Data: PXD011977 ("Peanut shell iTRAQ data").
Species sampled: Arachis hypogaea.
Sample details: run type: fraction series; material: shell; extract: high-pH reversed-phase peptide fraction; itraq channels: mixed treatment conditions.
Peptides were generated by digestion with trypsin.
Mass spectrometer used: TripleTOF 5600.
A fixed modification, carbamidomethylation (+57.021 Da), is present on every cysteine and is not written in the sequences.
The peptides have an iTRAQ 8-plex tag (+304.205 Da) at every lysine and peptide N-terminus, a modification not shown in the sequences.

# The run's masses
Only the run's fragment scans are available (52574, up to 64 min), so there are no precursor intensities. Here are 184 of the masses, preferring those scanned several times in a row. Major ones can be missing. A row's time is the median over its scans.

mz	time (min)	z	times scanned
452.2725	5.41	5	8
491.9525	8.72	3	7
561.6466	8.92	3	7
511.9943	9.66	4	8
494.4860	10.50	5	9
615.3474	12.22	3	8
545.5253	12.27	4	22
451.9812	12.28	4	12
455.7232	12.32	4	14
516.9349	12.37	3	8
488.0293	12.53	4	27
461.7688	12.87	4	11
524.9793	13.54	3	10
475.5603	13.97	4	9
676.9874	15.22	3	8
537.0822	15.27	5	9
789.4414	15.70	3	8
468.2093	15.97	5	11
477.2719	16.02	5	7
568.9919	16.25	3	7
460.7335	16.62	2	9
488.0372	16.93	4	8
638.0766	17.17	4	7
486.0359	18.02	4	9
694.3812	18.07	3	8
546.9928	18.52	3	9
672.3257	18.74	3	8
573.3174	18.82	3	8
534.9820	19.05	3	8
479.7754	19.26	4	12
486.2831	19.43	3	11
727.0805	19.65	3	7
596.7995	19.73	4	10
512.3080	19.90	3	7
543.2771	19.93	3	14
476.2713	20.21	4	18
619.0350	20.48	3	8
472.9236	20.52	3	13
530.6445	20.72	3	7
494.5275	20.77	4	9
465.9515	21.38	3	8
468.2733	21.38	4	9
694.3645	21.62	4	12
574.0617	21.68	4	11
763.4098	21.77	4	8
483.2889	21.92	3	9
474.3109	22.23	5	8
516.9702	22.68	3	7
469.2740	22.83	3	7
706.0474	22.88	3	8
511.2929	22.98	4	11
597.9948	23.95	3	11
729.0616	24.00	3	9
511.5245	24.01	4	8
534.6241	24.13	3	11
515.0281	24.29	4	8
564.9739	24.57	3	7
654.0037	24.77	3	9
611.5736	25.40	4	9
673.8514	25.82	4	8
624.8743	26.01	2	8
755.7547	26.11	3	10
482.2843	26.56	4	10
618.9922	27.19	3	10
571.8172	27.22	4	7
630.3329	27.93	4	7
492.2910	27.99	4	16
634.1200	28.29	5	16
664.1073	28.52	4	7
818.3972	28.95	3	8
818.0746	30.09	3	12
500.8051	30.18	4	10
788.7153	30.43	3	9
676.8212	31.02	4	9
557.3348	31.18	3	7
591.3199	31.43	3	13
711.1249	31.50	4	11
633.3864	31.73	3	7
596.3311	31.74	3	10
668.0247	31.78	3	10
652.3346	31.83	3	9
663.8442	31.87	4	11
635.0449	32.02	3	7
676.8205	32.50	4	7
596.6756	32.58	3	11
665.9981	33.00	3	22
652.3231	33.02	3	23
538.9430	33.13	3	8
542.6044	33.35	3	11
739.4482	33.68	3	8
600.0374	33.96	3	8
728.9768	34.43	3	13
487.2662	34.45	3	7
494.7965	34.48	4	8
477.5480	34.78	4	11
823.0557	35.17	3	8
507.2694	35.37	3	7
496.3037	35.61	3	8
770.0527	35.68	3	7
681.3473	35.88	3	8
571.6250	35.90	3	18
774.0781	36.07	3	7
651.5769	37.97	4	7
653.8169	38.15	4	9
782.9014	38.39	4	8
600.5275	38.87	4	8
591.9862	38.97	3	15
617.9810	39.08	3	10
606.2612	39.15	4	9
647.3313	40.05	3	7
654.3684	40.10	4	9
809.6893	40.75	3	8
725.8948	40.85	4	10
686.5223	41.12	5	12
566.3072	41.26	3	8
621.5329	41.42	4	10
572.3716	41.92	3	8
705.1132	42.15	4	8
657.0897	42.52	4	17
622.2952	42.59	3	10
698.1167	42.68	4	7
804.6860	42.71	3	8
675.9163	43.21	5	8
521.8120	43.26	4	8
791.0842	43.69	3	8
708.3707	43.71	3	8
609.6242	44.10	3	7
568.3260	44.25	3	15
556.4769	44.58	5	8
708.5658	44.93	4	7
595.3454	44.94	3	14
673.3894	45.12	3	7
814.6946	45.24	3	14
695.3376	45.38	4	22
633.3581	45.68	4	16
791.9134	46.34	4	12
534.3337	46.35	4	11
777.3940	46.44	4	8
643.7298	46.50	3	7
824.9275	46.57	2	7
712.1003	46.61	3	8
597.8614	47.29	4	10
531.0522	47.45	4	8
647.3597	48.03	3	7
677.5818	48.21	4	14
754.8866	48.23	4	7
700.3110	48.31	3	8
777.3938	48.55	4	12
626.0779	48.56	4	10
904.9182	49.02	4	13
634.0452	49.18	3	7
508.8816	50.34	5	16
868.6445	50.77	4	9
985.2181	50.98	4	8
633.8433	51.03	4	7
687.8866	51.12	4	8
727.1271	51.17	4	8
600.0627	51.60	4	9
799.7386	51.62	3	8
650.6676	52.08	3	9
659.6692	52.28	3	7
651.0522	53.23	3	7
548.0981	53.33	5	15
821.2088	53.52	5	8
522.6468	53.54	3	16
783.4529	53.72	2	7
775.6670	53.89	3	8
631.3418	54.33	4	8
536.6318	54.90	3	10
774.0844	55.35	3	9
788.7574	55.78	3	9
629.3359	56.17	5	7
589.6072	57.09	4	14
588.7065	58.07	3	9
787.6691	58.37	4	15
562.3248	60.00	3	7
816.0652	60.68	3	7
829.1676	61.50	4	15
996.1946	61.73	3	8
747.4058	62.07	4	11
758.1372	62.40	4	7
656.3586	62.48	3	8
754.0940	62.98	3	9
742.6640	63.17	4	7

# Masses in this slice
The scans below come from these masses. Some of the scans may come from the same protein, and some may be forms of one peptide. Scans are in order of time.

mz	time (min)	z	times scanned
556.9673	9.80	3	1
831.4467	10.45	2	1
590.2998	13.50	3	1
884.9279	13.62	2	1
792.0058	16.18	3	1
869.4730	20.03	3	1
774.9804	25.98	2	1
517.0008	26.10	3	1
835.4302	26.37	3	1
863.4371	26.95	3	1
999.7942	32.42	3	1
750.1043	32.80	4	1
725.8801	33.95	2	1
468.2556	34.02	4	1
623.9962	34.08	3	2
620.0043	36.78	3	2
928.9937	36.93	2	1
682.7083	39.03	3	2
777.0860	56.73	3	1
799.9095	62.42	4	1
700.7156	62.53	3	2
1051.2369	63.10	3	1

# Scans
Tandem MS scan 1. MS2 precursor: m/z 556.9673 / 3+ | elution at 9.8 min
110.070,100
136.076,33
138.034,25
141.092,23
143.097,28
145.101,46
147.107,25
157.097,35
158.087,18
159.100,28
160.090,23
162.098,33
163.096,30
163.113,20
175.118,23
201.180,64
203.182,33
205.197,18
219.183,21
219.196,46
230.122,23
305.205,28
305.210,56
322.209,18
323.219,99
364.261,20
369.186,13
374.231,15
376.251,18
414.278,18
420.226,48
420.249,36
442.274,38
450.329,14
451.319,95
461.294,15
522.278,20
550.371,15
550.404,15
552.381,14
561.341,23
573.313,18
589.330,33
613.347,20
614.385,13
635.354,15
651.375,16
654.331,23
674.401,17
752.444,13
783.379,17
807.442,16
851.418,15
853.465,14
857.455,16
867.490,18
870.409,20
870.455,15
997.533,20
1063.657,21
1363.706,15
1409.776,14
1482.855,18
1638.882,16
Leading candidate: HFPLSEAAEAHR
How sure: medium, 70%
Alternatives: something unlisted [very low, 30%]
Annotation:
110.070,100 imm H
136.076,33 ?
138.034,25 ?
141.092,23 ?
143.097,28 ?
145.101,46 ?
147.107,25 ?
157.097,35 ?
158.087,18 ?
159.100,28 ?
160.090,23 ?
162.098,33 ?
163.096,30 ?
163.113,20 ?
175.118,23 y1
201.180,64 ?
203.182,33 ?
205.197,18 ?
219.183,21 ?
219.196,46 ?
230.122,23 ?
305.205,28 ?
305.210,56 tag ion
322.209,18 ?
323.219,99 ?
364.261,20 ?
369.186,13 ?
374.231,15 ?
376.251,18 ?
414.278,18 a1
420.226,48 ?
420.249,36 ?
442.274,38 b1
450.329,14 ?
451.319,95 ?
461.294,15 ?
522.278,20 ?
550.371,15 ?
550.404,15 ?
552.381,14 ?
561.341,23 a2
573.313,18 ?
589.330,33 b2
613.347,20 ?
614.385,13 ?
635.354,15 ?
651.375,16 ?
654.331,23 y6
674.401,17 ?
752.444,13 ?
783.379,17 y7
807.442,16 ?
851.418,15 ?
853.465,14 ?
857.455,16 ?
867.490,18 ?
870.409,20 y8
870.455,15 ?
997.533,20 b6-18
1063.657,21 ?
1363.706,15 ?
1409.776,14 ?
1482.855,18 ?
1638.882,16 ?

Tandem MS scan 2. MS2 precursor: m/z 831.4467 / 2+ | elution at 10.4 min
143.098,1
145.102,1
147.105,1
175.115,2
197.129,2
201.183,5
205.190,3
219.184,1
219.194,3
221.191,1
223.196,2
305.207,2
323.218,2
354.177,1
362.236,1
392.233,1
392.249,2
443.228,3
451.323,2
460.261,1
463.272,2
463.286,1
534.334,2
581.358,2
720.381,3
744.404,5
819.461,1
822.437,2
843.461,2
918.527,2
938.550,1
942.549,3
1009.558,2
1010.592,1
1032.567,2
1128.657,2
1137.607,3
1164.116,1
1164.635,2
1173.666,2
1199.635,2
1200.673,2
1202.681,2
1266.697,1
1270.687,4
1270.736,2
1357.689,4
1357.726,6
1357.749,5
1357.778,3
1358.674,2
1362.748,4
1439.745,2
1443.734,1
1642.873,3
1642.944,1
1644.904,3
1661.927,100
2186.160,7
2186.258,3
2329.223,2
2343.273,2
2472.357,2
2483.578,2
Leading candidate: SAAGEVVGGVAPTSR
How sure: fairly high, 90%
Annotation:
143.098,1 ?
145.102,1 ?
147.105,1 ?
175.115,2 ?
197.129,2 ?
201.183,5 ?
205.190,3 ?
219.184,1 ?
219.194,3 ?
221.191,1 ?
223.196,2 ?
305.207,2 ?
323.218,2 ?
354.177,1 ?
362.236,1 ?
392.233,1 ?
392.249,2 b1
443.228,3 y4-17
451.323,2 ?
460.261,1 y4
463.272,2 ?
463.286,1 b2
534.334,2 b3
581.358,2 ?
720.381,3 b5
744.404,5 y8
819.461,1 b6
822.437,2 ?
843.461,2 y9
918.527,2 b7
938.550,1 ?
942.549,3 y10
1009.558,2 ?
1010.592,1 ?
1032.567,2 b9
1128.657,2 ?
1137.607,3 ?
1164.116,1 ?
1164.635,2 ?
1173.666,2 ?
1199.635,2 y13
1200.673,2 ?
1202.681,2 b11
1266.697,1 ?
1270.687,4 y14
1270.736,2 ?
1357.689,4 ?
1357.726,6 ?
1357.749,5 ?
1357.778,3 ?
1358.674,2 ?
1362.748,4 ?
1439.745,2 ?
1443.734,1 ?
1642.873,3 ?
1642.944,1 ?
1644.904,3 ?
1661.927,100 parent
2186.160,7 ?
2186.258,3 ?
2329.223,2 ?
2343.273,2 ?
2472.357,2 ?
2483.578,2 ?

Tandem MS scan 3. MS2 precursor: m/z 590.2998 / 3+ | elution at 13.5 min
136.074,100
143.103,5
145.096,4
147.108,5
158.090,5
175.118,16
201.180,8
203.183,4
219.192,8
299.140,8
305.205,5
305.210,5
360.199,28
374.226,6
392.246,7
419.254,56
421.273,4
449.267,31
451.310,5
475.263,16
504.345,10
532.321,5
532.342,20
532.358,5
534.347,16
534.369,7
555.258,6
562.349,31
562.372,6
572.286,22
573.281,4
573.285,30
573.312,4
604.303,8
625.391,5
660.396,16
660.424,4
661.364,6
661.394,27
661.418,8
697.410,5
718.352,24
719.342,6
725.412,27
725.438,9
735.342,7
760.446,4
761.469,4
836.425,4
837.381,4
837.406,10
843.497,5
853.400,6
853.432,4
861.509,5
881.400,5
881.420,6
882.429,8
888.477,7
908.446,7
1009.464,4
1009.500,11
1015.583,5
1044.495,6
Leading candidate: SGIYYYNETQAR
How sure: high, 99%
Annotation:
136.074,100 imm Y
143.103,5 ?
145.096,4 ?
147.108,5 ?
158.090,5 y1-17
175.118,16 y1
201.180,8 ?
203.183,4 ?
219.192,8 ?
299.140,8 ?
305.205,5 ?
305.210,5 ?
360.199,28 ?
374.226,6 ?
392.246,7 b1
419.254,56 ?
421.273,4 a2
449.267,31 b2
451.310,5 ?
475.263,16 y4
504.345,10 ?
532.321,5 ?
532.342,20 ?
532.358,5 ?
534.347,16 a3
534.369,7 ?
555.258,6 ?
562.349,31 b3
562.372,6 ?
572.286,22 ?
573.281,4 ?
573.285,30 ?
573.312,4 ?
604.303,8 y5
625.391,5 ?
660.396,16 ?
660.424,4 ?
661.364,6 ?
661.394,27 ?
661.418,8 ?
697.410,5 ?
718.352,24 y6
719.342,6 ?
725.412,27 b4
725.438,9 ?
735.342,7 ?
760.446,4 ?
761.469,4 ?
836.425,4 ?
837.381,4 ?
837.406,10 ?
843.497,5 ?
853.400,6 ?
853.432,4 ?
861.509,5 ?
881.400,5 ?
881.420,6 y7
882.429,8 ?
888.477,7 b5
908.446,7 ?
1009.464,4 ?
1009.500,11 ?
1015.583,5 ?
1044.495,6 y8

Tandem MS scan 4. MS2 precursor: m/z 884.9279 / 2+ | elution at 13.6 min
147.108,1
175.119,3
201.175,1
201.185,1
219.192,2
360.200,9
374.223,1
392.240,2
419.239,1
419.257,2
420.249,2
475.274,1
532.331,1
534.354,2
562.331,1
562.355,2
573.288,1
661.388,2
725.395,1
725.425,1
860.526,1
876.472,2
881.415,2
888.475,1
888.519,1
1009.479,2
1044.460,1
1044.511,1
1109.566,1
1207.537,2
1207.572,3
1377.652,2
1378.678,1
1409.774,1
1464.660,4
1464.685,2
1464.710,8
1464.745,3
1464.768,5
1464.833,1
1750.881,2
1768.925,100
The same neutral mass as scan 3, at another charge and at about the same time. Shared peaks include scan 3's b1, b3, b4, b5, y1 and y7.
Leading candidate: SGIYYYNETQAR
How sure: fairly high, 90%
Annotation:
147.108,1 ?
175.119,3 y1
201.175,1 ?
201.185,1 ?
219.192,2 ?
360.200,9 ?
374.223,1 ?
392.240,2 b1
419.239,1 ?
419.257,2 ?
420.249,2 ?
475.274,1 ?
532.331,1 ?
534.354,2 a3
562.331,1 ?
562.355,2 b3
573.288,1 ?
661.388,2 ?
725.395,1 ?
725.425,1 b4
860.526,1 ?
876.472,2 ?
881.415,2 y7
888.475,1 b5
888.519,1 ?
1009.479,2 ?
1044.460,1 y8
1044.511,1 ?
1109.566,1 ?
1207.537,2 y9
1207.572,3 ?
1377.652,2 y11
1378.678,1 ?
1409.774,1 ?
1464.660,4 ?
1464.685,2 ?
1464.710,8 ?
1464.745,3 ?
1464.768,5 ?
1464.833,1 ?
1750.881,2 ?
1768.925,100 ?

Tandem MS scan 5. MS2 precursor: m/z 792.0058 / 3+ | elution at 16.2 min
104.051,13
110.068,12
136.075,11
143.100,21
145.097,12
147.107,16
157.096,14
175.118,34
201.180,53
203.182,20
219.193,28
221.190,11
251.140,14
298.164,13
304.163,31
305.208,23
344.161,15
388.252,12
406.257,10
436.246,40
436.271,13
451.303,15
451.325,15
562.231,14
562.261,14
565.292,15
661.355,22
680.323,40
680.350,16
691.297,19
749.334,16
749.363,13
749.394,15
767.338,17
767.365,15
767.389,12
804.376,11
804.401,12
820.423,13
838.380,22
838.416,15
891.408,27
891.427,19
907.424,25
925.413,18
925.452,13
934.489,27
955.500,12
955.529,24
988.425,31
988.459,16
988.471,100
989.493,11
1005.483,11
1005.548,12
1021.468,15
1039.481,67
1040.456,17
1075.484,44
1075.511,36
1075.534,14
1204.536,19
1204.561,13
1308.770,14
Leading candidate: MEDSASNMESPSLEEEER
How sure: high, 99%
Annotation:
104.051,13 imm M
110.068,12 ?
136.075,11 ?
143.100,21 ?
145.097,12 ?
147.107,16 ?
157.096,14 ?
175.118,34 y1
201.180,53 ?
203.182,20 ?
219.193,28 ?
221.190,11 ?
251.140,14 ?
298.164,13 ?
304.163,31 y2
305.208,23 ?
344.161,15 ?
388.252,12 ?
406.257,10 ?
436.246,40 b1
436.271,13 ?
451.303,15 ?
451.325,15 ?
562.231,14 ?
562.261,14 ?
565.292,15 b2
661.355,22 ?
680.323,40 b3
680.350,16 ?
691.297,19 y5
749.334,16 b4-18
749.363,13 ?
749.394,15 ?
767.338,17 ?
767.365,15 b4
767.389,12 ?
804.376,11 y6
804.401,12 ?
820.423,13 ?
838.380,22 b5
838.416,15 ?
891.408,27 y7
891.427,19 ?
907.424,25 b6-18
925.413,18 b6
925.452,13 ?
934.489,27 ?
955.500,12 ?
955.529,24 ?
988.425,31 ?
988.459,16 y8
988.471,100 ?
989.493,11 ?
1005.483,11 ?
1005.548,12 ?
1021.468,15 b7-18
1039.481,67 b7
1040.456,17 ?
1075.484,44 y9
1075.511,36 ?
1075.534,14 ?
1204.536,19 y10
1204.561,13 ?
1308.770,14 ?

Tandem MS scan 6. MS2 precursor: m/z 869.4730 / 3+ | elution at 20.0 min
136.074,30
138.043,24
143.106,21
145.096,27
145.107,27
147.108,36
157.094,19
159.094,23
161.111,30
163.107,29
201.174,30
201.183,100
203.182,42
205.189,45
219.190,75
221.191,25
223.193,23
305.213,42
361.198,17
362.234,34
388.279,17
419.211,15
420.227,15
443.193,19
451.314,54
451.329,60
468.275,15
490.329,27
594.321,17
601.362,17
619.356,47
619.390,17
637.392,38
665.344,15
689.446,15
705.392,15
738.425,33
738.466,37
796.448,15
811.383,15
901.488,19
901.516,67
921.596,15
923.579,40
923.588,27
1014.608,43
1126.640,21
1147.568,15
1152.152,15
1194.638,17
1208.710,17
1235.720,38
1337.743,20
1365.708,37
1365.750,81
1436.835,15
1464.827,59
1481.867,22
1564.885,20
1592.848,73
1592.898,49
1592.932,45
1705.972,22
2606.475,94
Leading candidate: GKEPSEEVQIYTWK
How sure: high, 99%
Annotation:
136.074,30 imm Y
138.043,24 ?
143.106,21 ?
145.096,27 ?
145.107,27 ?
147.108,36 ?
157.094,19 ?
159.094,23 imm W
161.111,30 ?
163.107,29 ?
201.174,30 ?
201.183,100 ?
203.182,42 ?
205.189,45 ?
219.190,75 ?
221.191,25 ?
223.193,23 ?
305.213,42 tag ion
361.198,17 ?
362.234,34 b1
388.279,17 ?
419.211,15 ?
420.227,15 ?
443.193,19 ?
451.314,54 y1
451.329,60 ?
468.275,15 ?
490.329,27 ?
594.321,17 ?
601.362,17 ?
619.356,47 ?
619.390,17 y2-18
637.392,38 y2
665.344,15 ?
689.446,15 ?
705.392,15 ?
738.425,33 ?
738.466,37 ?
796.448,15 ?
811.383,15 ?
901.488,19 ?
901.516,67 y4
921.596,15 ?
923.579,40 b3
923.588,27 ?
1014.608,43 y5
1126.640,21 ?
1147.568,15 ?
1152.152,15 ?
1194.638,17 ?
1208.710,17 ?
1235.720,38 ?
1337.743,20 ?
1365.708,37 ?
1365.750,81 b7
1436.835,15 a8
1464.827,59 b8
1481.867,22 ?
1564.885,20 a9
1592.848,73 ?
1592.898,49 b9
1592.932,45 ?
1705.972,22 b10
2606.475,94 parent

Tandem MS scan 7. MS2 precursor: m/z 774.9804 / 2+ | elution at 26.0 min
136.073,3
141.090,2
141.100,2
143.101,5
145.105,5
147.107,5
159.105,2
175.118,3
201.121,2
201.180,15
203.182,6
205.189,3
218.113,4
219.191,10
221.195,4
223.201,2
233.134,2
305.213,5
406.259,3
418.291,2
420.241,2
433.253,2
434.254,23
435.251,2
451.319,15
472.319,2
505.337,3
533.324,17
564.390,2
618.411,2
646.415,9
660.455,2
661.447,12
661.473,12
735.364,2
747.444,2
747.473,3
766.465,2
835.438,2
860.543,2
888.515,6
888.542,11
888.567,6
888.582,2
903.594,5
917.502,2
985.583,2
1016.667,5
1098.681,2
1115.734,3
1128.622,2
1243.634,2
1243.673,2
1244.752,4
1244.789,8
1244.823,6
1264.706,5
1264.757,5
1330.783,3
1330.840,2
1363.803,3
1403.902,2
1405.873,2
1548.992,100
Leading candidate: EVIELPIK
How sure: high, 99%
Annotation:
136.073,3 ?
141.090,2 ?
141.100,2 ?
143.101,5 ?
145.105,5 ?
147.107,5 ?
159.105,2 ?
175.118,3 ?
201.121,2 ?
201.180,15 ?
203.182,6 ?
205.189,3 ?
218.113,4 ?
219.191,10 ?
221.195,4 ?
223.201,2 ?
233.134,2 ?
305.213,5 tag ion
406.259,3 a1
418.291,2 ?
420.241,2 ?
433.253,2 ?
434.254,23 b1
435.251,2 ?
451.319,15 y1
472.319,2 ?
505.337,3 a2
533.324,17 b2
564.390,2 ?
618.411,2 a3
646.415,9 b3
660.455,2 ?
661.447,12 y3
661.473,12 ?
735.364,2 ?
747.444,2 ?
747.473,3 ?
766.465,2 ?
835.438,2 ?
860.543,2 a5
888.515,6 ?
888.542,11 b5
888.567,6 ?
888.582,2 ?
903.594,5 y5
917.502,2 ?
985.583,2 b6
1016.667,5 y6
1098.681,2 b7
1115.734,3 y7
1128.622,2 ?
1243.634,2 ?
1243.673,2 ?
1244.752,4 ?
1244.789,8 ?
1244.823,6 ?
1264.706,5 ?
1264.757,5 ?
1330.783,3 ?
1330.840,2 ?
1363.803,3 ?
1403.902,2 ?
1405.873,2 ?
1548.992,100 parent

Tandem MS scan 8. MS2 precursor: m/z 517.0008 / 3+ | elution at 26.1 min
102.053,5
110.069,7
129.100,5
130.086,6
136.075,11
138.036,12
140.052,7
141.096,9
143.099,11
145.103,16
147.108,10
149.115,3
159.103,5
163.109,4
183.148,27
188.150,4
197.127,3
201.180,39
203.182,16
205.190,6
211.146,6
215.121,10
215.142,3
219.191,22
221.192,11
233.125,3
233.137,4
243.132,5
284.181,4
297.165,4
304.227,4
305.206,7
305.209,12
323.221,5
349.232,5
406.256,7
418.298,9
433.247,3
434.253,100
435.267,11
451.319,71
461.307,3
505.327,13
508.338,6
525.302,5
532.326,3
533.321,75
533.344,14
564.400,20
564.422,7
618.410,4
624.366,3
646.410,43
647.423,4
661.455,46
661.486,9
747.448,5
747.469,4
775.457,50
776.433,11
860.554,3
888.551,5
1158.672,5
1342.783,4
Same neutral mass as scan 7, at another charge and at about the same time. The peaks in common include scan 7's b1, b2, b3, b5, y1 and y3.
Leading candidate: EVIELPIK
How sure: high, 99%
Annotation:
102.053,5 ?
110.069,7 ?
129.100,5 ?
130.086,6 ?
136.075,11 ?
138.036,12 ?
140.052,7 ?
141.096,9 ?
143.099,11 ?
145.103,16 ?
147.108,10 ?
149.115,3 ?
159.103,5 ?
163.109,4 ?
183.148,27 internal-LP-28
188.150,4 ?
197.127,3 ?
201.180,39 ?
203.182,16 ?
205.190,6 ?
211.146,6 internal-LP
215.121,10 ?
215.142,3 ?
219.191,22 ?
221.192,11 ?
233.125,3 ?
233.137,4 ?
243.132,5 internal-IE
284.181,4 ?
297.165,4 ?
304.227,4 ?
305.206,7 ?
305.209,12 ?
323.221,5 ?
349.232,5 ?
406.256,7 a1
418.298,9 ?
433.247,3 ?
434.253,100 b1
435.267,11 ?
451.319,71 y1
461.307,3 ?
505.327,13 a2
508.338,6 ?
525.302,5 ?
532.326,3 ?
533.321,75 b2
533.344,14 ?
564.400,20 y2
564.422,7 ?
618.410,4 a3
624.366,3 ?
646.410,43 b3
647.423,4 ?
661.455,46 y3
661.486,9 ?
747.448,5 ?
747.469,4 ?
775.457,50 b4
776.433,11 ?
860.554,3 ?
888.551,5 b5
1158.672,5 ?
1342.783,4 ?

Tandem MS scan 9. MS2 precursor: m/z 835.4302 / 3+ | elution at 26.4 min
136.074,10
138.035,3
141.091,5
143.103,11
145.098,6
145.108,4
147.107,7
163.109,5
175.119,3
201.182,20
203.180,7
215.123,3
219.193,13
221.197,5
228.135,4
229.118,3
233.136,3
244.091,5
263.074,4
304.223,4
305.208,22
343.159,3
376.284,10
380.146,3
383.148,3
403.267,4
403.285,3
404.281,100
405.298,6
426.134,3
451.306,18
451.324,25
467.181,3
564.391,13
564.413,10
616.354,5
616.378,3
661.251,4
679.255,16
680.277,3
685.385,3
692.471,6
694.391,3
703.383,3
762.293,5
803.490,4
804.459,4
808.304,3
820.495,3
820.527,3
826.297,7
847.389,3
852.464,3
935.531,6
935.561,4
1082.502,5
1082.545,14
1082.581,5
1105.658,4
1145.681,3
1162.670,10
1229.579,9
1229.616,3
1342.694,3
Leading candidate: VPDSTYDM(+15.99)IGGLDQQIK
How sure: high, 99%
Annotation:
136.074,10 imm Y
138.035,3 ?
141.091,5 ?
143.103,11 ?
145.098,6 ?
145.108,4 ?
147.107,7 ?
163.109,5 ?
175.119,3 ?
201.182,20 ?
203.180,7 ?
215.123,3 ?
219.193,13 ?
221.197,5 ?
228.135,4 internal-IGG
229.118,3 internal-LD
233.136,3 ?
244.091,5 ?
263.074,4 internal-DM(+15.99)
304.223,4 ?
305.208,22 ?
343.159,3 ?
376.284,10 a1
380.146,3 ?
383.148,3 ?
403.267,4 ?
403.285,3 ?
404.281,100 b1
405.298,6 ?
426.134,3 internal-YDM(+15.99)
451.306,18 ?
451.324,25 y1
467.181,3 internal-DSTY
564.391,13 ?
564.413,10 y2
616.354,5 b3
616.378,3 ?
661.251,4 ?
679.255,16 ?
680.277,3 ?
685.385,3 b4-18
692.471,6 y3
694.391,3 ?
703.383,3 b4
762.293,5 ?
803.490,4 y4-17
804.459,4 b5
808.304,3 ?
820.495,3 ?
820.527,3 y4
826.297,7 ?
847.389,3 ?
852.464,3 ?
935.531,6 ?
935.561,4 y5
1082.502,5 ?
1082.545,14 b7
1082.581,5 ?
1105.658,4 y7
1145.681,3 ?
1162.670,10 y8
1229.579,9 b8
1229.616,3 ?
1342.694,3 ?

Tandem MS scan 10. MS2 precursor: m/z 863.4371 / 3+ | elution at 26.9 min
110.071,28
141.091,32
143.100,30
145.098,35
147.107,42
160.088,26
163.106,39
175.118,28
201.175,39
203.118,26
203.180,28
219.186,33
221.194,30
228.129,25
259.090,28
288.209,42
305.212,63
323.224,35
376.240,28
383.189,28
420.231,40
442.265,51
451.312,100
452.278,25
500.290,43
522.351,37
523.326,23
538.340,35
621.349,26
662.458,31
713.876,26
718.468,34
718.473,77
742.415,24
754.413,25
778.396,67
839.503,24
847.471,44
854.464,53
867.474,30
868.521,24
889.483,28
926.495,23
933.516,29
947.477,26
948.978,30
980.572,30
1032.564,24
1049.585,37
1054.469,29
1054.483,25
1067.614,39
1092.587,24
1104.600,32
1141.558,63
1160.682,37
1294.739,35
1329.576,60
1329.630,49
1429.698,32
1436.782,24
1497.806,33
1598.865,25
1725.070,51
Leading candidate: AGESEFESMGVINTNPVAK
How sure: fairly high, 90%
Annotation:
110.071,28 ?
141.091,32 ?
143.100,30 ?
145.098,35 ?
147.107,42 ?
160.088,26 ?
163.106,39 ?
175.118,28 ?
201.175,39 ?
203.118,26 ?
203.180,28 ?
219.186,33 ?
221.194,30 ?
228.129,25 ?
259.090,28 ?
288.209,42 ?
305.212,63 tag ion
323.224,35 ?
376.240,28 b1
383.189,28 ?
420.231,40 ?
442.265,51 ?
451.312,100 y1
452.278,25 ?
500.290,43 ?
522.351,37 y2
523.326,23 ?
538.340,35 ?
621.349,26 ?
662.458,31 ?
713.876,26 ?
718.468,34 ?
718.473,77 y4
742.415,24 ?
754.413,25 ?
778.396,67 b5
839.503,24 ?
847.471,44 ?
854.464,53 ?
867.474,30 ?
868.521,24 ?
889.483,28 ?
926.495,23 ?
933.516,29 ?
947.477,26 ?
948.978,30 ?
980.572,30 ?
1032.564,24 ?
1049.585,37 ?
1054.469,29 ?
1054.483,25 b7
1067.614,39 ?
1092.587,24 ?
1104.600,32 ?
1141.558,63 ?
1160.682,37 y8
1294.739,35 ?
1329.576,60 b10
1329.630,49 ?
1429.698,32 ?
1436.782,24 ?
1497.806,33 ?
1598.865,25 ?
1725.070,51 ?

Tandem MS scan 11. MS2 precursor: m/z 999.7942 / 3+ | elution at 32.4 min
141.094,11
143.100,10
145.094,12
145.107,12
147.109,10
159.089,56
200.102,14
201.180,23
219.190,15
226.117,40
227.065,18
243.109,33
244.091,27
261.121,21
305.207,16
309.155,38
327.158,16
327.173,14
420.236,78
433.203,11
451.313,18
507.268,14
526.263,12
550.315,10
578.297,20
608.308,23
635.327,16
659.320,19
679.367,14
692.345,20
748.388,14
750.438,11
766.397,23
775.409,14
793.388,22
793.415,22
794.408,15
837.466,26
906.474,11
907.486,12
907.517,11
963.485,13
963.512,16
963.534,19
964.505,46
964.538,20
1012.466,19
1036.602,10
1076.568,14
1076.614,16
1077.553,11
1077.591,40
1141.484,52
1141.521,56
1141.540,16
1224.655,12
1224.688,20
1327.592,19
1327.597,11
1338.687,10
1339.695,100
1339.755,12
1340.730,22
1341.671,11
Leading candidate: STDASMDEWLEGTAYAQSNANK
How sure: fairly high, 90%
Annotation:
141.094,11 ?
143.100,10 ?
145.094,12 ?
145.107,12 ?
147.109,10 ?
159.089,56 imm W
200.102,14 ?
201.180,23 ?
219.190,15 ?
226.117,40 ?
227.065,18 ?
243.109,33 ?
244.091,27 ?
261.121,21 ?
305.207,16 ?
309.155,38 ?
327.158,16 ?
327.173,14 ?
420.236,78 ?
433.203,11 ?
451.313,18 y1
507.268,14 ?
526.263,12 ?
550.315,10 ?
578.297,20 ?
608.308,23 b3
635.327,16 ?
659.320,19 ?
679.367,14 b4
692.345,20 ?
748.388,14 b5-18
750.438,11 y4
766.397,23 b5
775.409,14 ?
793.388,22 ?
793.415,22 ?
794.408,15 ?
837.466,26 y5
906.474,11 ?
907.486,12 ?
907.517,11 ?
963.485,13 ?
963.512,16 ?
963.534,19 ?
964.505,46 ?
964.538,20 ?
1012.466,19 b7
1036.602,10 ?
1076.568,14 ?
1076.614,16 ?
1077.553,11 ?
1077.591,40 ?
1141.484,52 b8
1141.521,56 ?
1141.540,16 ?
1224.655,12 ?
1224.688,20 ?
1327.592,19 b9
1327.597,11 ?
1338.687,10 ?
1339.695,100 ?
1339.755,12 ?
1340.730,22 ?
1341.671,11 ?

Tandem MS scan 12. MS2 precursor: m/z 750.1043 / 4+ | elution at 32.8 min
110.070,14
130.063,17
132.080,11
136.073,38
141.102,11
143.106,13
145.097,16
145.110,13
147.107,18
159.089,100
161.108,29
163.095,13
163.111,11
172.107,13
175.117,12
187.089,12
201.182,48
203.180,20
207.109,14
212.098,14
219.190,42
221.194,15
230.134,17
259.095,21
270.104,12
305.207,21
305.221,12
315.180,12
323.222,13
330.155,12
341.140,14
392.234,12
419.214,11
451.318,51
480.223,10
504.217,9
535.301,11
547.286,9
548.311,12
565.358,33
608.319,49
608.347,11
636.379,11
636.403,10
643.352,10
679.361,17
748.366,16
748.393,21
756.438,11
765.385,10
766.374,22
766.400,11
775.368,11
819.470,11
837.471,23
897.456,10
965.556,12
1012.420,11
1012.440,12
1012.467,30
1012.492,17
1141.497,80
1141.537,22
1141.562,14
Same neutral mass as scan 11, in a different charge state and at about the same time. The peaks in common include scan 11's b3, b4, b5, b7, b8, y1 and y5.
Leading candidate: STDASMDEWLEGTAYAQSNANK
How sure: fairly high, 90%
Annotation:
110.070,14 ?
130.063,17 ?
132.080,11 ?
136.073,38 imm Y
141.102,11 ?
143.106,13 ?
145.097,16 ?
145.110,13 ?
147.107,18 ?
159.089,100 imm W
161.108,29 ?
163.095,13 ?
163.111,11 ?
172.107,13 ?
175.117,12 ?
187.089,12 ?
201.182,48 ?
203.180,20 ?
207.109,14 ?
212.098,14 ?
219.190,42 ?
221.194,15 ?
230.134,17 ?
259.095,21 ?
270.104,12 ?
305.207,21 ?
305.221,12 ?
315.180,12 ?
323.222,13 ?
330.155,12 ?
341.140,14 ?
392.234,12 ?
419.214,11 ?
451.318,51 y1
480.223,10 ?
504.217,9 ?
535.301,11 ?
547.286,9 ?
548.311,12 ?
565.358,33 y2
608.319,49 b3
608.347,11 ?
636.379,11 ?
636.403,10 y3
643.352,10 ?
679.361,17 b4
748.366,16 b5-18
748.393,21 ?
756.438,11 ?
765.385,10 ?
766.374,22 ?
766.400,11 b5
775.368,11 ?
819.470,11 y5-18
837.471,23 y5
897.456,10 ?
965.556,12 ?
1012.420,11 ?
1012.440,12 ?
1012.467,30 b7
1012.492,17 ?
1141.497,80 b8
1141.537,22 ?
1141.562,14 ?

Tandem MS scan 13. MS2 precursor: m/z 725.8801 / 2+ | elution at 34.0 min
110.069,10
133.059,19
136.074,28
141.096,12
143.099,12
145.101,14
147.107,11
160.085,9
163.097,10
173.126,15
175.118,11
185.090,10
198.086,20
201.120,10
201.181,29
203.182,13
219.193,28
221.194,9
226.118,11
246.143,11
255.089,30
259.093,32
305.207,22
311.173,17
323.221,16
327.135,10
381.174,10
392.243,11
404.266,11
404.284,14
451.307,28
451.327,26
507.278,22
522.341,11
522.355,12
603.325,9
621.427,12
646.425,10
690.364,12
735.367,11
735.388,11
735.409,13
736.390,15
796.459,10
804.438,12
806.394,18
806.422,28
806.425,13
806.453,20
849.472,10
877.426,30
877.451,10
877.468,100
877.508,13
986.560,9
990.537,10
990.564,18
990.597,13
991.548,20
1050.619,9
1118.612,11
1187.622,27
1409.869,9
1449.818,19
Leading candidate: SDIDAALQSLN
How sure: fairly high, 90%
Annotation:
110.069,10 ?
133.059,19 y1
136.074,28 ?
141.096,12 ?
143.099,12 ?
145.101,14 ?
147.107,11 ?
160.085,9 ?
163.097,10 ?
173.126,15 ?
175.118,11 ?
185.090,10 ?
198.086,20 ?
201.120,10 ?
201.181,29 ?
203.182,13 ?
219.193,28 ?
221.194,9 ?
226.118,11 ?
246.143,11 y2
255.089,30 ?
259.093,32 ?
305.207,22 ?
311.173,17 ?
323.221,16 ?
327.135,10 ?
381.174,10 ?
392.243,11 b1
404.266,11 ?
404.284,14 ?
451.307,28 ?
451.327,26 ?
507.278,22 b2
522.341,11 ?
522.355,12 ?
603.325,9 ?
621.427,12 ?
646.425,10 ?
690.364,12 ?
735.367,11 ?
735.388,11 b4
735.409,13 ?
736.390,15 ?
796.459,10 ?
804.438,12 ?
806.394,18 ?
806.422,28 b5
806.425,13 ?
806.453,20 ?
849.472,10 ?
877.426,30 ?
877.451,10 b6
877.468,100 ?
877.508,13 ?
986.560,9 ?
990.537,10 b7
990.564,18 ?
990.597,13 ?
991.548,20 ?
1050.619,9 ?
1118.612,11 b8
1187.622,27 b9-18
1409.869,9 ?
1449.818,19 ?

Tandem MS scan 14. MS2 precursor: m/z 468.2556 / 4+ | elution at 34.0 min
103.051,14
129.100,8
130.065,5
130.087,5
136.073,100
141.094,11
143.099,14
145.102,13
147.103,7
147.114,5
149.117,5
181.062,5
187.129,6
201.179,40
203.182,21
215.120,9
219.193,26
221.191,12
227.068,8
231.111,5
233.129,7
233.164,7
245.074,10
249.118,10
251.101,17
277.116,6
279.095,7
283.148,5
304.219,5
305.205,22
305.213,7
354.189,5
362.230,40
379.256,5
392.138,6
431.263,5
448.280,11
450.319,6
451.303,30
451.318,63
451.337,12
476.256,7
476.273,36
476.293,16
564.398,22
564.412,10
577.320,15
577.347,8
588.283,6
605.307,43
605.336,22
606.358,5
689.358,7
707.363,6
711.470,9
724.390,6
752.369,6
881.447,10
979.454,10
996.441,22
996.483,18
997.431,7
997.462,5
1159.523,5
Leading candidate: GNEFEDYFLK
How sure: high, 99%
Annotation:
103.051,14 ?
129.100,8 ?
130.065,5 ?
130.087,5 ?
136.073,100 imm Y
141.094,11 ?
143.099,14 ?
145.102,13 ?
147.103,7 ?
147.114,5 ?
149.117,5 ?
181.062,5 ?
187.129,6 ?
201.179,40 ?
203.182,21 ?
215.120,9 ?
219.193,26 ?
221.191,12 ?
227.068,8 ?
231.111,5 ?
233.129,7 ?
233.164,7 ?
245.074,10 ?
249.118,10 ?
251.101,17 ?
277.116,6 ?
279.095,7 ?
283.148,5 ?
304.219,5 ?
305.205,22 ?
305.213,7 tag ion
354.189,5 ?
362.230,40 b1
379.256,5 ?
392.138,6 ?
431.263,5 ?
448.280,11 a2
450.319,6 ?
451.303,30 ?
451.318,63 y1
451.337,12 ?
476.256,7 ?
476.273,36 b2
476.293,16 ?
564.398,22 y2
564.412,10 ?
577.320,15 a3
577.347,8 ?
588.283,6 b3-17
605.307,43 ?
605.336,22 ?
606.358,5 ?
689.358,7 y8-17^2
707.363,6 ?
711.470,9 y3
724.390,6 ?
752.369,6 ?
881.447,10 b5
979.454,10 ?
996.441,22 b6
996.483,18 ?
997.431,7 ?
997.462,5 ?
1159.523,5 b7

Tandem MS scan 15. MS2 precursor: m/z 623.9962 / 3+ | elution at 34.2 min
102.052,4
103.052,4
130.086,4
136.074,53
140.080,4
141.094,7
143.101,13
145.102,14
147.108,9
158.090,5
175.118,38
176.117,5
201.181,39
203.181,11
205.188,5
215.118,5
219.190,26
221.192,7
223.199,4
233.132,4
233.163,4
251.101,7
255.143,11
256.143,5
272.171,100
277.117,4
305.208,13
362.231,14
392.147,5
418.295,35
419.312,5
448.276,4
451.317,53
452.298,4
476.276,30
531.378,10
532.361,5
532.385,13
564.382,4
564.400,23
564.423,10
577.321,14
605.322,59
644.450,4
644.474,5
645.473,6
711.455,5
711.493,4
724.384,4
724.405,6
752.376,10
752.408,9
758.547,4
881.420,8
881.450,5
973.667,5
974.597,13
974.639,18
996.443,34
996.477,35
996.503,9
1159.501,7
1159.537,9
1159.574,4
The same neutral mass as scan 14, in a different charge state and at about the same time. Recurring here: that scan's b1, b2, b6, b7, y1 and y2.
Leading candidate: GNEFEDYFLK
How sure: high, 99%
Annotation:
102.052,4 ?
103.052,4 ?
130.086,4 ?
136.074,53 imm Y
140.080,4 ?
141.094,7 ?
143.101,13 ?
145.102,14 ?
147.108,9 ?
158.090,5 ?
175.118,38 ?
176.117,5 ?
201.181,39 ?
203.181,11 ?
205.188,5 ?
215.118,5 ?
219.190,26 ?
221.192,7 ?
223.199,4 ?
233.132,4 ?
233.163,4 ?
251.101,7 ?
255.143,11 ?
256.143,5 ?
272.171,100 ?
277.117,4 ?
305.208,13 tag ion
362.231,14 b1
392.147,5 ?
418.295,35 ?
419.312,5 ?
448.276,4 a2
451.317,53 y1
452.298,4 ?
476.276,30 b2
531.378,10 ?
532.361,5 ?
532.385,13 ?
564.382,4 ?
564.400,23 y2
564.423,10 ?
577.321,14 a3
605.322,59 b3
644.450,4 ?
644.474,5 ?
645.473,6 ?
711.455,5 ?
711.493,4 ?
724.384,4 ?
724.405,6 ?
752.376,10 b4
752.408,9 ?
758.547,4 ?
881.420,8 b5
881.450,5 ?
973.667,5 ?
974.597,13 ?
974.639,18 ?
996.443,34 b6
996.477,35 ?
996.503,9 ?
1159.501,7 ?
1159.537,9 b7
1159.574,4 ?

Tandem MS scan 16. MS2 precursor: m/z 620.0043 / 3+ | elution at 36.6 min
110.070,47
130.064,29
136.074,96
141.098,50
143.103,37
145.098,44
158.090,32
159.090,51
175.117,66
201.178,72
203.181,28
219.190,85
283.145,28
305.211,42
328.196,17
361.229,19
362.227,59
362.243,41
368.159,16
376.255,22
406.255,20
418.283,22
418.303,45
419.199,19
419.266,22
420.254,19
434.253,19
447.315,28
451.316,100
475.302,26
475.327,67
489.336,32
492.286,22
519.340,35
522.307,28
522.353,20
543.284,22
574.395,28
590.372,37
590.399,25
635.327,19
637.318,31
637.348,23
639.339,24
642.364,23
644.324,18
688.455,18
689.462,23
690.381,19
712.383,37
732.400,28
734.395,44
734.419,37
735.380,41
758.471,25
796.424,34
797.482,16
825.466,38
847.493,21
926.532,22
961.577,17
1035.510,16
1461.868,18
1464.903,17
Leading candidate: GIVNNETLGYFIGR via the M+1 peak
How sure: medium, 70%
Alternatives: GIVNN(+0.98)ETLGYFIGR [very low, 15%]; GIVN(+0.98)NETLGYFIGR [very low, 10%]
Deamidation and a 13C precursor both add about 1 Da.
Annotation for the leading candidate:
110.070,47 ?
130.064,29 ?
136.074,96 imm Y
141.098,50 ?
143.103,37 ?
145.098,44 ?
158.090,32 y1-17
159.090,51 ?
175.117,66 y1
201.178,72 ?
203.181,28 ?
219.190,85 ?
283.145,28 ?
305.211,42 ?
328.196,17 y3-17
361.229,19 ?
362.227,59 b1
362.243,41 ?
368.159,16 internal-GYF
376.255,22 ?
406.255,20 ?
418.283,22 ?
418.303,45 ?
419.199,19 ?
419.266,22 ?
420.254,19 ?
434.253,19 ?
447.315,28 a2
451.316,100 ?
475.302,26 ?
475.327,67 b2
489.336,32 ?
492.286,22 y4
519.340,35 ?
522.307,28 ?
522.353,20 ?
543.284,22 ?
574.395,28 b3
590.372,37 ?
590.399,25 ?
635.327,19 ?
637.318,31 ?
637.348,23 ?
639.339,24 ?
642.364,23 ?
644.324,18 ?
688.455,18 ?
689.462,23 ?
690.381,19 ?
712.383,37 y6
732.400,28 ?
734.395,44 ?
734.419,37 ?
735.380,41 ?
758.471,25 ?
796.424,34 ?
797.482,16 ?
825.466,38 y7
847.493,21 ?
926.532,22 y8
961.577,17 ?
1035.510,16 ?
1461.868,18 ?
1464.903,17 ?

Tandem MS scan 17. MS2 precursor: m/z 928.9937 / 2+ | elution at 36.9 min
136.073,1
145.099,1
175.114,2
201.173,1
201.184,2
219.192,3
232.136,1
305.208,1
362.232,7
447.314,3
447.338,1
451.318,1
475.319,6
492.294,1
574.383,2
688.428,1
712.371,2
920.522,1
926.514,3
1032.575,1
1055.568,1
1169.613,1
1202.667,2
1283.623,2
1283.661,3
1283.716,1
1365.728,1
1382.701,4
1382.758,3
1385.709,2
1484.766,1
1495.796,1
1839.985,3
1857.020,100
Leading candidate: GIVNNETLGYFIGR
How sure: high, 99%
Annotation:
136.073,1 imm Y
145.099,1 ?
175.114,2 ?
201.173,1 ?
201.184,2 ?
219.192,3 ?
232.136,1 y2
305.208,1 ?
362.232,7 b1
447.314,3 ?
447.338,1 ?
451.318,1 ?
475.319,6 b2
492.294,1 y4
574.383,2 b3
688.428,1 b4
712.371,2 y6
920.522,1 ?
926.514,3 y8
1032.575,1 b7
1055.568,1 y9
1169.613,1 y10
1202.667,2 b9
1283.623,2 y11
1283.661,3 ?
1283.716,1 ?
1365.728,1 b10
1382.701,4 y12
1382.758,3 ?
1385.709,2 ?
1484.766,1 ?
1495.796,1 y13
1839.985,3 ?
1857.020,100 parent

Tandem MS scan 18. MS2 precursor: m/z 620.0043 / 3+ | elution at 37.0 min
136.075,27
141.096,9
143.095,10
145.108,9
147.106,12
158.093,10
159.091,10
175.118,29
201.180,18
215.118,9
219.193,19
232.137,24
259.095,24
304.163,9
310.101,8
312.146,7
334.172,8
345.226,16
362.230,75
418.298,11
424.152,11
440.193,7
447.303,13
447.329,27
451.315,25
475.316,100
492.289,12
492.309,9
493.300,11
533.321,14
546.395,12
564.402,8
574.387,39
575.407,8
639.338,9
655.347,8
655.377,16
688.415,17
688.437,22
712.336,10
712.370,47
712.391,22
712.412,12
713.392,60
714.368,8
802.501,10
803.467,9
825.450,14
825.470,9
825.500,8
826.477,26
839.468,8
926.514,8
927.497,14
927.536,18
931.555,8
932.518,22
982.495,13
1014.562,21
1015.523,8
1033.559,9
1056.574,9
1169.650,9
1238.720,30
Leading candidate: GIVNNETLGYFIGR via the M+1 peak
How sure: fairly high, 85%
Alternatives: GIVNN(+0.98)ETLGYFIGR [very low, 10%]
Deamidation and a 13C precursor both add about 1 Da.
Annotation for the leading candidate:
136.075,27 imm Y
141.096,9 ?
143.095,10 ?
145.108,9 ?
147.106,12 ?
158.093,10 y1-17
159.091,10 ?
175.118,29 y1
201.180,18 ?
215.118,9 y2-17
219.193,19 ?
232.137,24 y2
259.095,24 ?
304.163,9 ?
310.101,8 ?
312.146,7 ?
334.172,8 internal-LGY
345.226,16 y3
362.230,75 b1
418.298,11 ?
424.152,11 ?
440.193,7 ?
447.303,13 ?
447.329,27 a2
451.315,25 ?
475.316,100 b2
492.289,12 y4
492.309,9 ?
493.300,11 ?
533.321,14 ?
546.395,12 a3
564.402,8 ?
574.387,39 b3
575.407,8 ?
639.338,9 ?
655.347,8 y5
655.377,16 ?
688.415,17 ?
688.437,22 b4
712.336,10 ?
712.370,47 y6
712.391,22 ?
712.412,12 ?
713.392,60 ?
714.368,8 ?
802.501,10 ?
803.467,9 ?
825.450,14 ?
825.470,9 y7
825.500,8 ?
826.477,26 y7 isotope
839.468,8 ?
926.514,8 y8
927.497,14 ?
927.536,18 ?
931.555,8 ?
932.518,22 ?
982.495,13 ?
1014.562,21 b7-18
1015.523,8 b7-17
1033.559,9 ?
1056.574,9 ?
1169.650,9 ?
1238.720,30 ?

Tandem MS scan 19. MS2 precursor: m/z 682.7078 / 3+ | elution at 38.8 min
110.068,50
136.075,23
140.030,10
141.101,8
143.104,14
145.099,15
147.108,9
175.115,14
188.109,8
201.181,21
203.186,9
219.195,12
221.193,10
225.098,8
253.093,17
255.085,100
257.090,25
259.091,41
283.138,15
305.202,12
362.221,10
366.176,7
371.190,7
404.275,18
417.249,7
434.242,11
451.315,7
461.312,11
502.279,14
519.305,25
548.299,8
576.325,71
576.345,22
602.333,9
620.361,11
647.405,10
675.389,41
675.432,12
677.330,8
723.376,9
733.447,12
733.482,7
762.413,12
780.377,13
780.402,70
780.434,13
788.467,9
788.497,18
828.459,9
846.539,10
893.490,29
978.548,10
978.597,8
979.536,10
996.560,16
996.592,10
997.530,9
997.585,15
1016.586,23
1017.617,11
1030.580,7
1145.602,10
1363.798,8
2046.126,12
Leading candidate: GVDVILDHIGGSYLQR
How sure: fairly high, 90%
Annotation:
110.068,50 imm H
136.075,23 imm Y
140.030,10 ?
141.101,8 ?
143.104,14 ?
145.099,15 ?
147.108,9 ?
175.115,14 ?
188.109,8 ?
201.181,21 ?
203.186,9 ?
219.195,12 ?
221.193,10 ?
225.098,8 ?
253.093,17 ?
255.085,100 ?
257.090,25 ?
259.091,41 ?
283.138,15 ?
305.202,12 ?
362.221,10 ?
366.176,7 internal-LDH
371.190,7 ?
404.275,18 ?
417.249,7 ?
434.242,11 ?
451.315,7 ?
461.312,11 ?
502.279,14 ?
519.305,25 ?
548.299,8 ?
576.325,71 b3
576.345,22 ?
602.333,9 ?
620.361,11 ?
647.405,10 a4
675.389,41 b4
675.432,12 ?
677.330,8 ?
723.376,9 y6
733.447,12 ?
733.482,7 ?
762.413,12 ?
780.377,13 ?
780.402,70 y7
780.434,13 ?
788.467,9 ?
788.497,18 b5
828.459,9 ?
846.539,10 ?
893.490,29 y8
978.548,10 ?
978.597,8 ?
979.536,10 ?
996.560,16 ?
996.592,10 ?
997.530,9 ?
997.585,15 ?
1016.586,23 b7
1017.617,11 ?
1030.580,7 ?
1145.602,10 ?
1363.798,8 ?
2046.126,12 parent

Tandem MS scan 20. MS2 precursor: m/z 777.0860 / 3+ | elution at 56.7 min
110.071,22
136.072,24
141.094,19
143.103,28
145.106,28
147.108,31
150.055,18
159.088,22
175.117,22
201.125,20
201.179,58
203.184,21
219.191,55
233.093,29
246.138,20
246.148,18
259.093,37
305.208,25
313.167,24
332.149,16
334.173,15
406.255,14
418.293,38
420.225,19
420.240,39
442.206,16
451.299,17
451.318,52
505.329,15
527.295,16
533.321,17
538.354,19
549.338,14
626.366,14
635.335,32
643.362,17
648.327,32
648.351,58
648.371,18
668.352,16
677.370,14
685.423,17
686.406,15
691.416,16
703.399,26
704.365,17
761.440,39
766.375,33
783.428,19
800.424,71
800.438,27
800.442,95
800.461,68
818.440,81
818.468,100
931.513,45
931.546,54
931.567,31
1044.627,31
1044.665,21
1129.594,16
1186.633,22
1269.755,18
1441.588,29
Leading candidate: DLDLGILVGSLEPPVNFAR
How sure: high, 99%
Annotation:
110.071,22 ?
136.072,24 ?
141.094,19 ?
143.103,28 ?
145.106,28 ?
147.108,31 ?
150.055,18 ?
159.088,22 ?
175.117,22 y1
201.125,20 ?
201.179,58 ?
203.184,21 ?
219.191,55 ?
233.093,29 ?
246.138,20 ?
246.148,18 ?
259.093,37 ?
305.208,25 ?
313.167,24 ?
332.149,16 ?
334.173,15 ?
406.255,14 ?
418.293,38 ?
420.225,19 ?
420.240,39 b1
442.206,16 ?
451.299,17 ?
451.318,52 ?
505.329,15 a2
527.295,16 ?
533.321,17 b2
538.354,19 ?
549.338,14 ?
626.366,14 ?
635.335,32 ?
643.362,17 ?
648.327,32 ?
648.351,58 b3
648.371,18 ?
668.352,16 ?
677.370,14 ?
685.423,17 ?
686.406,15 ?
691.416,16 ?
703.399,26 y6
704.365,17 ?
761.440,39 b4
766.375,33 ?
783.428,19 y7-17
800.424,71 ?
800.438,27 ?
800.442,95 y7
800.461,68 ?
818.440,81 ?
818.468,100 b5
931.513,45 ?
931.546,54 b6
931.567,31 ?
1044.627,31 b7
1044.665,21 ?
1129.594,16 y10
1186.633,22 y11
1269.755,18 b10-18
1441.588,29 ?

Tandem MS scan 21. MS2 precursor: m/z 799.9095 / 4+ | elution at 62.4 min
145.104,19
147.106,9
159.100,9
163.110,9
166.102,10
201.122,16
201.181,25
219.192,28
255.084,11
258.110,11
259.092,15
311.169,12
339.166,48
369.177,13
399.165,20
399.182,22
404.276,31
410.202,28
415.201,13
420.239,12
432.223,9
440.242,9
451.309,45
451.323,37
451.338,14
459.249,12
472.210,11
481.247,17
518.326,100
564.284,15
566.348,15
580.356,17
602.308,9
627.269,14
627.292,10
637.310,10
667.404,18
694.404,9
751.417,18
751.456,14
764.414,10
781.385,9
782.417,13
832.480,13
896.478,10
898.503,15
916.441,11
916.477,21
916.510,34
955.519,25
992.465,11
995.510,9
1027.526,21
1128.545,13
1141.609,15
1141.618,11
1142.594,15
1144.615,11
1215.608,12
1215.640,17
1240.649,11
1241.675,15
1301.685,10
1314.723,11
Leading candidate: VNPWDIDAVADALSLALTMNDSEK
How sure: high, 99%
Annotation:
145.104,19 ?
147.106,9 ?
159.100,9 ?
163.110,9 ?
166.102,10 ?
201.122,16 ?
201.181,25 ?
219.192,28 ?
255.084,11 ?
258.110,11 internal-ADA
259.092,15 ?
311.169,12 ?
339.166,48 ?
369.177,13 ?
399.165,20 internal-PWD
399.182,22 ?
404.276,31 b1
410.202,28 ?
415.201,13 internal-WDI
420.239,12 ?
432.223,9 ?
440.242,9 ?
451.309,45 ?
451.323,37 y1
451.338,14 ?
459.249,12 ?
472.210,11 ?
481.247,17 ?
518.326,100 b2
564.284,15 ?
566.348,15 ?
580.356,17 y2
602.308,9 ?
627.269,14 ?
627.292,10 ?
637.310,10 ?
667.404,18 y3
694.404,9 ?
751.417,18 ?
751.456,14 ?
764.414,10 y4-18
781.385,9 ?
782.417,13 y4
832.480,13 ?
896.478,10 y5
898.503,15 ?
916.441,11 ?
916.477,21 b5
916.510,34 ?
955.519,25 ?
992.465,11 ?
995.510,9 ?
1027.526,21 y6
1128.545,13 y7
1141.609,15 ?
1141.618,11 ?
1142.594,15 ?
1144.615,11 b7
1215.608,12 ?
1215.640,17 b8
1240.649,11 ?
1241.675,15 ?
1301.685,10 ?
1314.723,11 b9

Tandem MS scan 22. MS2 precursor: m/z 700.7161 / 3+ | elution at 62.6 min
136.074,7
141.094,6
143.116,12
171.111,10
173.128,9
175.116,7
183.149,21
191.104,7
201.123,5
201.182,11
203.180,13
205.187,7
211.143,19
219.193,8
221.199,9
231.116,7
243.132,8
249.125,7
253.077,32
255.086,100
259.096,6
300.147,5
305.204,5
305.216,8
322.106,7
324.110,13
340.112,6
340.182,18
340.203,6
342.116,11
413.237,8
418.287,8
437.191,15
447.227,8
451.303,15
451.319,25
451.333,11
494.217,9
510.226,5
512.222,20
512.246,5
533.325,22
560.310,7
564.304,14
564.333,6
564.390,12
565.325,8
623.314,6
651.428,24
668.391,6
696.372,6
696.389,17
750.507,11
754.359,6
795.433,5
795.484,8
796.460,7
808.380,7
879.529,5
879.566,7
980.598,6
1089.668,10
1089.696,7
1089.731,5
Leading candidate: LDYVLALTVEN(+0.98)FLER
How sure: low, 40%
Alternatives: something unlisted [low, 60%]
Annotation:
136.074,7 imm Y
141.094,6 ?
143.116,12 ?
171.111,10 ?
173.128,9 ?
175.116,7 y1
183.149,21 ?
191.104,7 ?
201.123,5 ?
201.182,11 ?
203.180,13 ?
205.187,7 ?
211.143,19 ?
219.193,8 ?
221.199,9 ?
231.116,7 ?
243.132,8 ?
249.125,7 ?
253.077,32 ?
255.086,100 ?
259.096,6 ?
300.147,5 ?
305.204,5 ?
305.216,8 ?
322.106,7 ?
324.110,13 ?
340.112,6 ?
340.182,18 ?
340.203,6 ?
342.116,11 ?
413.237,8 ?
418.287,8 ?
437.191,15 ?
447.227,8 ?
451.303,15 ?
451.319,25 ?
451.333,11 ?
494.217,9 ?
510.226,5 ?
512.222,20 ?
512.246,5 ?
533.325,22 b2
560.310,7 ?
564.304,14 y4
564.333,6 ?
564.390,12 ?
565.325,8 ?
623.314,6 ?
651.428,24 ?
668.391,6 a3
696.372,6 ?
696.389,17 b3
750.507,11 ?
754.359,6 ?
795.433,5 ?
795.484,8 ?
796.460,7 ?
808.380,7 y6
879.529,5 ?
879.566,7 ?
980.598,6 ?
1089.668,10 ?
1089.696,7 ?
1089.731,5 ?

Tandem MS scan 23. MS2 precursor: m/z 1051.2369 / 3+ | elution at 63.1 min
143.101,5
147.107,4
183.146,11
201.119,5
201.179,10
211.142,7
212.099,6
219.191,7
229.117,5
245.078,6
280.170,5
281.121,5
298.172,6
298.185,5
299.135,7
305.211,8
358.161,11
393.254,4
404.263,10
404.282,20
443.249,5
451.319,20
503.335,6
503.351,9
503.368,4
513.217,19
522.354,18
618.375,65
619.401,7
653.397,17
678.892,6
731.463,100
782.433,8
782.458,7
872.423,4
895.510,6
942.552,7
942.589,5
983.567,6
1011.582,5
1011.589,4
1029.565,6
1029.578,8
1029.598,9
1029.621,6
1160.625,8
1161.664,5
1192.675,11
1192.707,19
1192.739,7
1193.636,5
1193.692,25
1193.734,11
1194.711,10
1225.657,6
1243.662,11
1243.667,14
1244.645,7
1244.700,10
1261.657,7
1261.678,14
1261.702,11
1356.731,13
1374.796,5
Leading candidate: VVDIPNSM(+15.99)TVLDELLPISIEMAK
How sure: medium, 75%
Alternatives: VVDIPNSMTVLDELLP(+15.99)ISIEMAK [very low, 20%]
These differ only in where the modification sits.
Annotation for the leading candidate:
143.101,5 ?
147.107,4 ?
183.146,11 ?
201.119,5 ?
201.179,10 ?
211.142,7 ?
212.099,6 ?
219.191,7 ?
229.117,5 internal-DI
245.078,6 internal-DE
280.170,5 ?
281.121,5 ?
298.172,6 ?
298.185,5 ?
299.135,7 internal-PNS
305.211,8 tag ion
358.161,11 internal-LDE
393.254,4 ?
404.263,10 ?
404.282,20 b1
443.249,5 internal-ISIE
451.319,20 y1
503.335,6 ?
503.351,9 b2
503.368,4 ?
513.217,19 ?
522.354,18 y2
618.375,65 b3
619.401,7 ?
653.397,17 y3
678.892,6 ?
731.463,100 b4
782.433,8 y4
782.458,7 ?
872.423,4 ?
895.510,6 y5
942.552,7 b6
942.589,5 ?
983.567,6 ?
1011.582,5 b7-18
1011.589,4 ?
1029.565,6 ?
1029.578,8 ?
1029.598,9 b7
1029.621,6 ?
1160.625,8 ?
1161.664,5 ?
1192.675,11 ?
1192.707,19 y8
1192.739,7 ?
1193.636,5 ?
1193.692,25 ?
1193.734,11 ?
1194.711,10 ?
1225.657,6 ?
1243.662,11 ?
1243.667,14 ?
1244.645,7 ?
1244.700,10 ?
1261.657,7 ?
1261.678,14 ?
1261.702,11 ?
1356.731,13 ?
1374.796,5 ?

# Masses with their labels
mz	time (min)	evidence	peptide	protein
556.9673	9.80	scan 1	HFPLSEAAEAHR (uncertain)	Enoyl reductase (ER) domain-containing protein (A0A444WY58), if the peptide is right
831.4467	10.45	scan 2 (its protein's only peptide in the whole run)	SAAGEVVGGVAPTSR	BZIP domain-containing protein (A0A445E304) (rests on one peptide)
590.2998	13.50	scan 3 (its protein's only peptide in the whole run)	SGIYYYNETQAR	peptide-methionine (S)-S-oxide reductase (A0A445AAR3) (rests on one peptide)
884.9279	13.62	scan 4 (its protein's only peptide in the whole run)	SGIYYYNETQAR	peptide-methionine (S)-S-oxide reductase (A0A445AAR3) (rests on one peptide)
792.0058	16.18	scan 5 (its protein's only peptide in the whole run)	MEDSASNMESPSLEEEER	Uncharacterized protein (A0A444XYI3) (rests on one peptide)
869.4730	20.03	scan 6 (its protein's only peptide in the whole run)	GKEPSEEVQIYTWK	18 kDa Sin3-associated polypeptide (A0A445E6G7) (rests on one peptide)
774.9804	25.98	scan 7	EVIELPIK	AAA+ ATPase domain-containing protein (A0A445DL53)
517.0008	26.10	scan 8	EVIELPIK	AAA+ ATPase domain-containing protein (A0A445DL53)
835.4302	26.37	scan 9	VPDSTYDM(+15.99)IGGLDQQIK	AAA+ ATPase domain-containing protein (A0A445DL53)
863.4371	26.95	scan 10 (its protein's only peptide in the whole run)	AGESEFESMGVINTNPVAK	Phosphoglycerate mutase (A0A445EPN7) (rests on one peptide)
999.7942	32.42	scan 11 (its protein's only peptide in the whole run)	STDASMDEWLEGTAYAQSNANK	Translocon-associated protein subunit alpha (A0A445A7P6) (rests on one peptide)
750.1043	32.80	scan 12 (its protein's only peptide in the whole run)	STDASMDEWLEGTAYAQSNANK	Translocon-associated protein subunit alpha (A0A445A7P6) (rests on one peptide)
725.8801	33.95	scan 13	SDIDAALQSLN	glycine--tRNA ligase (A0A445D9W9)
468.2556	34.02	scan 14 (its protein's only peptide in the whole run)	GNEFEDYFLK	RNA helicase (A0A445ABD6) (rests on one peptide)
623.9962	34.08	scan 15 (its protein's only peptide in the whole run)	GNEFEDYFLK	RNA helicase (A0A445ABD6) (rests on one peptide)
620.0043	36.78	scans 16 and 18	GIVNNETLGYFIGR via the M+1 peak	glycine--tRNA ligase (A0A445D9W9)
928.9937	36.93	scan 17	GIVNNETLGYFIGR	glycine--tRNA ligase (A0A445D9W9)
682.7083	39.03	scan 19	GVDVILDHIGGSYLQR	Enoyl reductase (ER) domain-containing protein (A0A444WY58)
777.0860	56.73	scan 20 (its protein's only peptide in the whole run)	DLDLGILVGSLEPPVNFAR	mitogen-activated protein kinase kinase (A0A445A1A4) (rests on one peptide)
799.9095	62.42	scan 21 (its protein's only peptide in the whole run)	VNPWDIDAVADALSLALTMNDSEK	Uncharacterized protein (A0A445DPG4) (rests on one peptide)
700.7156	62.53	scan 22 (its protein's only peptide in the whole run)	LDYVLALTVEN(+0.98)FLER (only a guess)	Uncharacterized protein (A0A445B116), if the peptide is right (rests on one peptide)
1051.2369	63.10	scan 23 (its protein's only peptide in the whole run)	VVDIPNSM(+15.99)TVLDELLPISIEMAK (site uncertain)	UDP-glucose 4,6-dehydratase (A0A445CVU7) (rests on one peptide)

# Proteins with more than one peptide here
- Scans 7, 8 and 9: 2 peptides of AAA+ ATPase domain-containing protein (Ahy_A04g021650, A0A445DL53). These scans cover residues 148-164 and 168-175 of its 412 residues.
- Scans 13, 16, 17 and 18: 2 peptides of glycine--tRNA ligase (Ahy_A04g017085, A0A445D9W9). These scans cover residues 72-82 and 390-403 of its 469 residues.